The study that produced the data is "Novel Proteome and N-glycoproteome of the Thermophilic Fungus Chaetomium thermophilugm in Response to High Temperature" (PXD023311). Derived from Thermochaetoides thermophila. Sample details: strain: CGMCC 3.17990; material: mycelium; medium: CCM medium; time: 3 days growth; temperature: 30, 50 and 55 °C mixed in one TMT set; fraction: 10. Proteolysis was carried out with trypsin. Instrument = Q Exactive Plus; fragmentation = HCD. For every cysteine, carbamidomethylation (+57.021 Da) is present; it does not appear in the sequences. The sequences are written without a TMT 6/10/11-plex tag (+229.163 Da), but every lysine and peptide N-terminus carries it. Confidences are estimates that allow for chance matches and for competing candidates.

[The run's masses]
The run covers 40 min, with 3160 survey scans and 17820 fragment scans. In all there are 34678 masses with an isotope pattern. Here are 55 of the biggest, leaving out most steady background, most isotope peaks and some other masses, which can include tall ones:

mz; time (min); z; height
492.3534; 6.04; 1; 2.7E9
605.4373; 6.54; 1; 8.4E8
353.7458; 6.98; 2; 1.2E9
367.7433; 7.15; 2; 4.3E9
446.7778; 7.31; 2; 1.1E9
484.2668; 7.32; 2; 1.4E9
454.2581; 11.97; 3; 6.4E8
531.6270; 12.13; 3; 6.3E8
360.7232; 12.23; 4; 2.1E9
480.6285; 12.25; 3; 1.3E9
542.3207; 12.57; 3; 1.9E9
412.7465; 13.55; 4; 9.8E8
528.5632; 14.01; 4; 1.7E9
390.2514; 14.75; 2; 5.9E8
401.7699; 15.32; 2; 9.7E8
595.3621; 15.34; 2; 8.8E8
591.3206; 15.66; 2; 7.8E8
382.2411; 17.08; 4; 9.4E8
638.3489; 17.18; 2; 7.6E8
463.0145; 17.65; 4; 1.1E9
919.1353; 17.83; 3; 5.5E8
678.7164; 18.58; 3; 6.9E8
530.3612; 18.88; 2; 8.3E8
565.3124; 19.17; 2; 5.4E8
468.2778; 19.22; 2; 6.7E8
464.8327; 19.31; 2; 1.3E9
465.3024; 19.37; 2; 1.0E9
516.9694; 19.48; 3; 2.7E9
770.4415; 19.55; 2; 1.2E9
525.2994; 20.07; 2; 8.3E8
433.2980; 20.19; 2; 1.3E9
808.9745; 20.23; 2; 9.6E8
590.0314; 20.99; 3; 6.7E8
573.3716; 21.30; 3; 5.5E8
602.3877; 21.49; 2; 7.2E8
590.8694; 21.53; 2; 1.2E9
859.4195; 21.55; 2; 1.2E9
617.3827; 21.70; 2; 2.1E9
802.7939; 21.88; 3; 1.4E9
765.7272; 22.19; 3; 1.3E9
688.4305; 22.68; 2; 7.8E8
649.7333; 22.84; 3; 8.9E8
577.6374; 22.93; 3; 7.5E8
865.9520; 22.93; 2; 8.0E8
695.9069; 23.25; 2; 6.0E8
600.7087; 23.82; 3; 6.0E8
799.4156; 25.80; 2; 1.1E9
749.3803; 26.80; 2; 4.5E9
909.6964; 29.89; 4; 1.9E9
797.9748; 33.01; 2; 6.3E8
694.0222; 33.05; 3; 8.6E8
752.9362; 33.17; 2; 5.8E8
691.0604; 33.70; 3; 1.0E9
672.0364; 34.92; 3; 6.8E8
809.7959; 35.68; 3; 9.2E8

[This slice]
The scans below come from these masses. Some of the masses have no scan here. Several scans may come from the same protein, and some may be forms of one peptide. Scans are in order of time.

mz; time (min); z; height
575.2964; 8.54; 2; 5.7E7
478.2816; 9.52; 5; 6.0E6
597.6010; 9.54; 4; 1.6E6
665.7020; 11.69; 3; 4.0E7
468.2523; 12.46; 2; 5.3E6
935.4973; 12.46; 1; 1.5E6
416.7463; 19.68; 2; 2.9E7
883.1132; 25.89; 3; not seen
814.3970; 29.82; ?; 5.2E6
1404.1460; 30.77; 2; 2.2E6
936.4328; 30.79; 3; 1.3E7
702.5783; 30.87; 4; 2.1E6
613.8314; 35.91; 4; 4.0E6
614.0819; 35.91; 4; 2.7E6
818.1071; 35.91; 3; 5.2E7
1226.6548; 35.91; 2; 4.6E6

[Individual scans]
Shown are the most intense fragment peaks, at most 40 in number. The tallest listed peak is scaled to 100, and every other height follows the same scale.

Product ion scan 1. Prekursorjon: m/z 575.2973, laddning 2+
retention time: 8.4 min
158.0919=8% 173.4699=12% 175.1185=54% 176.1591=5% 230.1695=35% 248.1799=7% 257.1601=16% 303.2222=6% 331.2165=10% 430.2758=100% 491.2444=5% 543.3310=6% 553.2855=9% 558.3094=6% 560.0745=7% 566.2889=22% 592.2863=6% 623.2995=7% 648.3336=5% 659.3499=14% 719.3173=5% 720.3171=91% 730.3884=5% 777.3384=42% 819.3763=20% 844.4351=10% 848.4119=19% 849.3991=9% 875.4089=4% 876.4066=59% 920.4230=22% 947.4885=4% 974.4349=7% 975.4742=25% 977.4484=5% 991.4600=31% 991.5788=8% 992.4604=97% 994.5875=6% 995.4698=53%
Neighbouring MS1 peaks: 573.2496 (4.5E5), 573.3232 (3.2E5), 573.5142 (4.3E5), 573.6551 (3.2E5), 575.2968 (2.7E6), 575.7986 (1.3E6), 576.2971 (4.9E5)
Call: TCGGDGVVR (99%)
Source protein: DnaJ homolog 1, mitochondrial (CTHT_0030270, G0S3Q7, Chaetomium thermophilum)
Fragment annotation: y1-NH3+ (158.0919), y1+ (175.1185), intact tag (230.1695), y2-NH3+ (257.1601), a1+ (303.2222), b1+ (331.2165), y4+ (430.2758), b2+ (491.2444), precursor-H2O++ (566.2889), y7+ (659.3499), b5+ (720.3171), b6+ (777.3384), y8+ (819.3763), a7+ (848.4119), b7+ (876.4066), b8+ (975.4742)

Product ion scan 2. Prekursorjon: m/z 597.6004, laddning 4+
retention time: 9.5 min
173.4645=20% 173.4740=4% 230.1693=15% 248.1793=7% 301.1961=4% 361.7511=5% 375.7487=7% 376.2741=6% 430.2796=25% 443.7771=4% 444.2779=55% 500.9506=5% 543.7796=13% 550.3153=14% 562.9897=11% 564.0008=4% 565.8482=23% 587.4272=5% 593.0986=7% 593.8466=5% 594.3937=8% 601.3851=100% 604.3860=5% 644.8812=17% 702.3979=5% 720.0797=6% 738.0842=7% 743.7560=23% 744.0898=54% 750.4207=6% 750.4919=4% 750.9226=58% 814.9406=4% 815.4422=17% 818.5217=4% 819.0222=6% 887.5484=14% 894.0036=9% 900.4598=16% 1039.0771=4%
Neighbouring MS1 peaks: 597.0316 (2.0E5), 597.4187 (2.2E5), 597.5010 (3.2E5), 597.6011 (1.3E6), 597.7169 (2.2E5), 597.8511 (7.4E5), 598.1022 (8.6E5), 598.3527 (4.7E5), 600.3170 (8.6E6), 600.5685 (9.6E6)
Call: KYHPDTNKDPGAK (99%)
Source protein: DnaJ homolog 1, mitochondrial (CTHT_0030270, G0S3Q7, Chaetomium thermophilum)
Fragment annotation: intact tag (230.1693), y4++ (301.1961), b2++ (375.7487), y1+ (376.2741), b3++ (444.2779), y10+++ (500.9506), b5++ (550.3153), b1+ (587.4272), precursor-H2O++++ (593.0986), y4+ (601.3851), y8++ (644.8812), y9++ (702.3979), b2+ (750.4919), y10++ (750.9226), b3+ (887.5484), b9++ (894.0036), int PDTNKD (900.4598)

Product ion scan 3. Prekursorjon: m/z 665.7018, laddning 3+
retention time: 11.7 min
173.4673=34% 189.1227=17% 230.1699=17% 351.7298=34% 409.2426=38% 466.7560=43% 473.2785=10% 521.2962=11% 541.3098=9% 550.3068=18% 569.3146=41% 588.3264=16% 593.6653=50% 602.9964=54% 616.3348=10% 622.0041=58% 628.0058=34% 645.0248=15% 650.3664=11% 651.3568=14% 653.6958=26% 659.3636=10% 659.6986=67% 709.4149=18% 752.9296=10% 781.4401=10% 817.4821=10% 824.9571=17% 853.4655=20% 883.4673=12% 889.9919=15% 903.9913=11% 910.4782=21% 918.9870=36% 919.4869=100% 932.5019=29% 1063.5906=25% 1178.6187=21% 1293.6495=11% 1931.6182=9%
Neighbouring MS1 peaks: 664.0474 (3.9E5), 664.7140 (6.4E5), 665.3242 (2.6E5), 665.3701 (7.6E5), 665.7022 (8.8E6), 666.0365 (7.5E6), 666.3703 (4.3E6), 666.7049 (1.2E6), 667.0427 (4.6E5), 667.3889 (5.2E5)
Call: KDDDKQSGSGTGL (99%)
Source protein: DnaJ homolog 1, mitochondrial (CTHT_0030270, G0S3Q7, Chaetomium thermophilum)
Fragment annotation: y2+ (189.1227), intact tag (230.1699), b2++ (351.7298), b3++ (409.2426), b4++ (466.7560), precursor-H2O+++ (659.6986), b6++ (709.4149), b7++ (752.9296), b8++ (781.4401), b3+ (817.4821), b9++ (824.9571), b10++ (853.4655), b11++ (903.9913), b4+ (932.5019), y9+ (1063.5906), y10+ (1178.6187), y11+ (1293.6495)

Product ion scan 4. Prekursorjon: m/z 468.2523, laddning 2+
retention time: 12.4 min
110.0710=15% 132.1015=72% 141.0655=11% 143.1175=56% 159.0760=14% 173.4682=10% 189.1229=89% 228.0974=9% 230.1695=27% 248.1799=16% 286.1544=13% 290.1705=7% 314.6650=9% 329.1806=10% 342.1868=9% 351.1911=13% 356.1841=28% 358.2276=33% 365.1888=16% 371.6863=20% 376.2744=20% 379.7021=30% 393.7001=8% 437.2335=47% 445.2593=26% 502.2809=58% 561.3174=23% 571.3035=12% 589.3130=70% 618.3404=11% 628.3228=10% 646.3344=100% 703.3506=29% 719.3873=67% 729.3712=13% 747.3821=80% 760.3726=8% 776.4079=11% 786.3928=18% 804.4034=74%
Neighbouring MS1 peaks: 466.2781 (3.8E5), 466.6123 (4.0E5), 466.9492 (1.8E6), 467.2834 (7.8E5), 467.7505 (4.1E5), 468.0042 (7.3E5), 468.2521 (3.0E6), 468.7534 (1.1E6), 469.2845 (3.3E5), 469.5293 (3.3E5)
Call: QSGSGTGL (99%)
Source protein: DnaJ homolog 1, mitochondrial (CTHT_0030270, G0S3Q7, Chaetomium thermophilum)
Fragment annotation: y1+ (132.1015), int GT-H2O (141.0655), int GT (159.0760), y2+ (189.1229), intact tag (230.1695), y3+ (290.1705), y4-H2O+ (329.1806), b1+ (358.2276), b2+ (445.2593), b3+ (502.2809), a4+ (561.3174), b4-H2O+ (571.3035), b4+ (589.3130), a5+ (618.3404), b5-H2O+ (628.3228), b5+ (646.3344), a6+ (719.3873), b6-H2O+ (729.3712), b6+ (747.3821), a7+ (776.4079), b7-H2O+ (786.3928), b7+ (804.4034)

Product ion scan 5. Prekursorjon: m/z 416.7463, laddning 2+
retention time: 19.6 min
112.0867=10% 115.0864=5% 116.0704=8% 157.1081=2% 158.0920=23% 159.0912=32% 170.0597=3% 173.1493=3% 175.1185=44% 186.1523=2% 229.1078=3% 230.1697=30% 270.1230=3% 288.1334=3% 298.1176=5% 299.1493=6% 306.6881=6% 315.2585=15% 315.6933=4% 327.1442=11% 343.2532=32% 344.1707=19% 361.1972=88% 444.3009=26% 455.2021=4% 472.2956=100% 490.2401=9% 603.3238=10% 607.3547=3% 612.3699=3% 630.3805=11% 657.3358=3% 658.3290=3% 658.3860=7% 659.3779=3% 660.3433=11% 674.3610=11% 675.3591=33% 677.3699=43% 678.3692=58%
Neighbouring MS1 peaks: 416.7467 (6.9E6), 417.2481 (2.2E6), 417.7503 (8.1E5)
Call: unassigned

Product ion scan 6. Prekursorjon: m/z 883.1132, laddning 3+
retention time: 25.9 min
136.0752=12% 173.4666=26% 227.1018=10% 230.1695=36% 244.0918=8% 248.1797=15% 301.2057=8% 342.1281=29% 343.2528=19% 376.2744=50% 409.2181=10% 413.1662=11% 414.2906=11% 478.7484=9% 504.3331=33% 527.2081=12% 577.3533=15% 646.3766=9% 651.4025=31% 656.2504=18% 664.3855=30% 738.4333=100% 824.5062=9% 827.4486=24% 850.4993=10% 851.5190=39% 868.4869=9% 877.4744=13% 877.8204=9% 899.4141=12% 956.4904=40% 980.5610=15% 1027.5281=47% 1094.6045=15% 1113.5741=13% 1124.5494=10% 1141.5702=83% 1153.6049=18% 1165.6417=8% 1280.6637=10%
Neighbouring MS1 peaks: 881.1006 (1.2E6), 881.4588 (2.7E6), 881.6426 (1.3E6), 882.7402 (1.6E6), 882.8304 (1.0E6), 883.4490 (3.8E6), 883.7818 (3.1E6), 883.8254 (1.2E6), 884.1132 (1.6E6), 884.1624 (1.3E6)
Call: AIYSYEANPEDANEISFQK (99%)
Source protein: SH3 domain-containing protein (CTHT_0010590, G0S0M9, Chaetomium thermophilum)
Fragment annotation: imm(Y) (136.0752), int PE (227.1018), intact tag (230.1695), int NE (244.0918), b1+ (301.2057), int PED (342.1281), y1+ (376.2744), int PEDA (413.1662), b2+ (414.2906), y2+ (504.3331), int PEDAN (527.2081), b3+ (577.3533), b4-H2O+ (646.3766), y3+ (651.4025), int PEDANE (656.2504), b4+ (664.3855), y4+ (738.4333), b5+ (827.4486), y5+ (851.5190), b6+ (956.4904), y6+ (980.5610), b7+ (1027.5281), y7+ (1094.6045), a8+ (1113.5741), b8-NH3+ (1124.5494), b8+ (1141.5702), y8+ (1165.6417), y9+ (1280.6637)

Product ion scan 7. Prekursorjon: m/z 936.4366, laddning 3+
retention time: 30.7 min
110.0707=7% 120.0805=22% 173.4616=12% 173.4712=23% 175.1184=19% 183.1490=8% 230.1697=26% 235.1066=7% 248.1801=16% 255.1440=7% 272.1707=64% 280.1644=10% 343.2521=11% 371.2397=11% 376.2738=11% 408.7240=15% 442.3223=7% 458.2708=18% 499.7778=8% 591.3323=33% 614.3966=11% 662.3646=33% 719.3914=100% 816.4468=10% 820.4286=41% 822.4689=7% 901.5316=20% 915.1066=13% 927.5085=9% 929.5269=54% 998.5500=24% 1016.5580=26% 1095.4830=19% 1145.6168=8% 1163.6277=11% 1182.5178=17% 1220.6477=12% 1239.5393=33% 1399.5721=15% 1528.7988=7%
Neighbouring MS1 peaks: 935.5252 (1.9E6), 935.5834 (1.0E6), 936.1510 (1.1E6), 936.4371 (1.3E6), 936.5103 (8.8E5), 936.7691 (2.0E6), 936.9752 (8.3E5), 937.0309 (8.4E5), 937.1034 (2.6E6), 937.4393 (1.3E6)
Call: FVDAGPISFGSTCGSCN(+0.98)GTGFSVPR (99%)
Source protein: DnaJ homolog 1, mitochondrial (CTHT_0030270, G0S3Q7, Chaetomium thermophilum)
Fragment annotation: imm(F) (120.0805), y1+ (175.1184), intact tag (230.1697), int SF (235.1066), y2-NH3+ (255.1440), y2+ (272.1707), y3+ (371.2397), y4+ (458.2708), b3+ (591.3323), b4+ (662.3646), b5+ (719.3914), b6+ (816.4468), y8+ (820.4286), a7+ (901.5316), b7+ (929.5269), b8-H2O+ (998.5500), b8+ (1016.5580), y10+ (1095.4830), b9-H2O+ (1145.6168), b9+ (1163.6277), y11+ (1182.5178), b10+ (1220.6477), y12+ (1239.5393), y13+ (1399.5721)

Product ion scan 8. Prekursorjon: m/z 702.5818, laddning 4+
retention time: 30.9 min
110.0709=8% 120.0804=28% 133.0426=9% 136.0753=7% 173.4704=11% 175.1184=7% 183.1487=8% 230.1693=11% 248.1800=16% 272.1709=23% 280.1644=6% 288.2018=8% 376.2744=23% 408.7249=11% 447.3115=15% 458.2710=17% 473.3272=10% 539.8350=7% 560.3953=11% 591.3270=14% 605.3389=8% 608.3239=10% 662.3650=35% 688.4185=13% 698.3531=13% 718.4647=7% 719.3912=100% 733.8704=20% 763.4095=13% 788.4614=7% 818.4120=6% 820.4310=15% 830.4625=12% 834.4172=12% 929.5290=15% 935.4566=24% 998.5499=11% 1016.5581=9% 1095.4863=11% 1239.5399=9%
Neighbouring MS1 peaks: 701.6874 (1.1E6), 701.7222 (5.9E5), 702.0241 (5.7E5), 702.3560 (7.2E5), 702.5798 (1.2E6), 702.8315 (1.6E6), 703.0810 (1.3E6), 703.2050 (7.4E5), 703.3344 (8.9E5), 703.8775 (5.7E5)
Same neutral mass as scan 7, in a different charge state and at about the same time. Recurring here: that scan's b7+, b8+, y1+, y2+, y4+, y8+, y10+ and y12+.
Call: FVDAGPISFGSTCGSCN(+0.98)GTGFSVPR (90%)
Source protein: DnaJ homolog 1, mitochondrial (CTHT_0030270, G0S3Q7, Chaetomium thermophilum)
Fragment annotation: imm(F) (120.0804), imm(C(cam)) (133.0426), y1+ (175.1184), intact tag (230.1693), y2+ (272.1709), y4+ (458.2710), b3+ (591.3270), y5+ (605.3389), b4+ (662.3650), b5+ (719.3912), y7+ (763.4095), y8+ (820.4310), b7+ (929.5290), y9+ (935.4566), b8-H2O+ (998.5499), b8+ (1016.5581), y10+ (1095.4863), y12+ (1239.5399)

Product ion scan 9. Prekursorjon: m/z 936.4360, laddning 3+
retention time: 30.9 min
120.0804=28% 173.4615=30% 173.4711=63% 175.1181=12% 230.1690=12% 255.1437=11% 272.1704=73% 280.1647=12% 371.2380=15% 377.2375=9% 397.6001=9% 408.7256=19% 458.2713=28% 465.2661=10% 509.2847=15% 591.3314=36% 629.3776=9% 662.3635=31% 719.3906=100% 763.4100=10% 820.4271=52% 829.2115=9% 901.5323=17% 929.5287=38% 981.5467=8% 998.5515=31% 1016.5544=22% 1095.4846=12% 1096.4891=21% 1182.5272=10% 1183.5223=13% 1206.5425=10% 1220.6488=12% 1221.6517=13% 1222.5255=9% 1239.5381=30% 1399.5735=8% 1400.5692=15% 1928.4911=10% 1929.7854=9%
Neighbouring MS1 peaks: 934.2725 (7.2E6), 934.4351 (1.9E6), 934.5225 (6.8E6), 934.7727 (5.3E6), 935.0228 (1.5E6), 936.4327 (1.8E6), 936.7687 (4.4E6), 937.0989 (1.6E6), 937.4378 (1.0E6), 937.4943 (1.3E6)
The same precursor as scan 7 and at about the same time. Shared peaks include scan 7's y2+, y3+, y4+, y8+, y10+, y11+, y12+ and y13+.
Call: FVDAGPISFGSTCGSCN(+0.98)GTGFSVPR (99%)
Source protein: DnaJ homolog 1, mitochondrial (CTHT_0030270, G0S3Q7, Chaetomium thermophilum)
Fragment annotation: imm(F) (120.0804), y1+ (175.1181), intact tag (230.1690), y2-NH3+ (255.1437), y2+ (272.1704), y3+ (371.2380), b1+ (377.2375), y4+ (458.2713), b3+ (591.3314), b4+ (662.3635), b5+ (719.3906), y7+ (763.4100), y8+ (820.4271), a7+ (901.5323), b7+ (929.5287), b8-H2O+ (998.5515), b8+ (1016.5544), y10+ (1095.4846), y11+ (1182.5272), y11+ M+1 (1183.5223), b10+ (1220.6488), b10+ M+1 (1221.6517), y12+ (1239.5381), y13+ (1399.5735)

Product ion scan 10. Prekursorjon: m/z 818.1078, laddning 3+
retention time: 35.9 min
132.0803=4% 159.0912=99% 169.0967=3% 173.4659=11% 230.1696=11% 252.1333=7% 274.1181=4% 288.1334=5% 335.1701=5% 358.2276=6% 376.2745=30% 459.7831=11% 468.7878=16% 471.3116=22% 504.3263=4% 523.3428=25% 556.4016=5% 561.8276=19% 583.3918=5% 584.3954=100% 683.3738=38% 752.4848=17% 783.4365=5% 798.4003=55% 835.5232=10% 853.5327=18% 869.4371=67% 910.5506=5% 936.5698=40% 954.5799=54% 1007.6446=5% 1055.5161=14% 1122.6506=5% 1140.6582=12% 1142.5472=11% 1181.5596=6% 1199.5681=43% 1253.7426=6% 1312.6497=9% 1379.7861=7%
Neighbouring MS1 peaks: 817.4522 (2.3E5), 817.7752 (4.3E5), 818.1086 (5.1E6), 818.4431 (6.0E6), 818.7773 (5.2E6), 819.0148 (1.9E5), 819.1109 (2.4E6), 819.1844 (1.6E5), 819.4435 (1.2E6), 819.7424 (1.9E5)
Call: QLIPATTWLGSWAN(+0.98)CFK (99%)
Source protein: Putative transporter protein (CTHT_0019260, G0S312, Chaetomium thermophilum)
Fragment annotation: imm(W) (159.0912), int PA (169.0967), intact tag (230.1696), int SW (274.1181), int TW (288.1334), b1+ (358.2276), y1+ (376.2745), b2+ (471.3116), y2+ (523.3428), a3+ (556.4016), b3+ (584.3954), y3+ (683.3738), b5+ (752.4848), y4+ (798.4003), b6-H2O+ (835.5232), b6+ (853.5327), y5+ (869.4371), b7-H2O+ (936.5698), b7+ (954.5799), y6+ (1055.5161), b8-H2O+ (1122.6506), b8+ (1140.6582), y7+ (1142.5472), y8-H2O+ (1181.5596), y8+ (1199.5681), b9+ (1253.7426), y9+ (1312.6497), b11-H2O+ (1379.7861)

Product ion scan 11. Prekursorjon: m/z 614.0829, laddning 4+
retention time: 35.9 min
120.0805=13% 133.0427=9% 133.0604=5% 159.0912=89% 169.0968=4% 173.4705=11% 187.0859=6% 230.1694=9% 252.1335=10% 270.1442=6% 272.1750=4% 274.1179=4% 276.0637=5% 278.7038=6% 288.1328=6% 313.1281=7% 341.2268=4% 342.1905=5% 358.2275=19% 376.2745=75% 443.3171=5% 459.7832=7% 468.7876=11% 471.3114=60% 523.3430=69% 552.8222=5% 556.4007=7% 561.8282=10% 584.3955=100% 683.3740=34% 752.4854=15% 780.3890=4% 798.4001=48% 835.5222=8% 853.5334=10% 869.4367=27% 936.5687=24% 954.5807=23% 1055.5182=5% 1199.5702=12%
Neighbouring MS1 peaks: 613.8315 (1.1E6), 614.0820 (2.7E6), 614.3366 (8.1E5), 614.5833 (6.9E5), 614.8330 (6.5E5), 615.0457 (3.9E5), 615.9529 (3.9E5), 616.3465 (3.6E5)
Call: QLIPATTWLGSWAN(+0.98)CFK selected as M+1 (90%)
Source protein: Putative transporter protein (CTHT_0019260, G0S312, Chaetomium thermophilum)
Fragment annotation: imm(F) (120.0805), imm(C(cam)) (133.0427), imm(W) (159.0912), int PA (169.0968), intact tag (230.1694), int PAT-H2O (252.1335), int PAT (270.1442), int SW (274.1179), int N(+0.98)C (276.0637), int TW (288.1328), y3++ (342.1905), b1+ (358.2275), y1+ (376.2745), a2+ (443.3171), b2+ (471.3114), y2+ (523.3430), a3+ (556.4007), b3+ (584.3955), y3+ (683.3740), b5+ (752.4854), y4-H2O+ (780.3890), y4+ (798.4001), b6-H2O+ (835.5222), b6+ (853.5334), y5+ (869.4367), b7-H2O+ (936.5687), b7+ (954.5807), y6+ (1055.5182), y8+ (1199.5702)

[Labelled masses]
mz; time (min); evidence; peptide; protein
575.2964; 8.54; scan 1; TCGGDGVVR; DnaJ homolog 1, mitochondrial (G0S3Q7)
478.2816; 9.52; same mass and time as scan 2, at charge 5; KYHPDTNKDPGAK; DnaJ homolog 1, mitochondrial (G0S3Q7)
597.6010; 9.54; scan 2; KYHPDTNKDPGAK; DnaJ homolog 1, mitochondrial (G0S3Q7)
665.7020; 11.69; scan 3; KDDDKQSGSGTGL; DnaJ homolog 1, mitochondrial (G0S3Q7)
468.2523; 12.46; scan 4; QSGSGTGL; DnaJ homolog 1, mitochondrial (G0S3Q7)
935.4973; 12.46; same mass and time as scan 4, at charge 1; QSGSGTGL; DnaJ homolog 1, mitochondrial (G0S3Q7)
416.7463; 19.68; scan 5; unassigned; -
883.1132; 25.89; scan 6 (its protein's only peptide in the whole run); AIYSYEANPEDANEISFQK; SH3 domain-containing protein (G0S0M9) (rests on one peptide)
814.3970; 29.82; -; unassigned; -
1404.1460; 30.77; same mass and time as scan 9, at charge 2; FVDAGPISFGSTCGSCN(+0.98)GTGFSVPR; DnaJ homolog 1, mitochondrial (G0S3Q7)
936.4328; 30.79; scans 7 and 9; FVDAGPISFGSTCGSCN(+0.98)GTGFSVPR; DnaJ homolog 1, mitochondrial (G0S3Q7)
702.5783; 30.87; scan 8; FVDAGPISFGSTCGSCN(+0.98)GTGFSVPR; DnaJ homolog 1, mitochondrial (G0S3Q7)
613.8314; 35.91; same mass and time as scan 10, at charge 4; QLIPATTWLGSWAN(+0.98)CFK; Putative transporter protein (G0S312)
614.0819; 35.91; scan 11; QLIPATTWLGSWAN(+0.98)CFK selected as M+1; Putative transporter protein (G0S312)
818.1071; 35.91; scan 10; QLIPATTWLGSWAN(+0.98)CFK; Putative transporter protein (G0S312)
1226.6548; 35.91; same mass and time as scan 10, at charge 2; QLIPATTWLGSWAN(+0.98)CFK; Putative transporter protein (G0S312)

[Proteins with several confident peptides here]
- Scans 1, 2, 3, 4, 7, 8 and 9: 5 peptides of DnaJ homolog 1, mitochondrial (CTHT_0030270, G0S3Q7, Chaetomium thermophilum). These scans cover residues 66-78, 231-255, 261-269 and 478-490 of its 490 residues.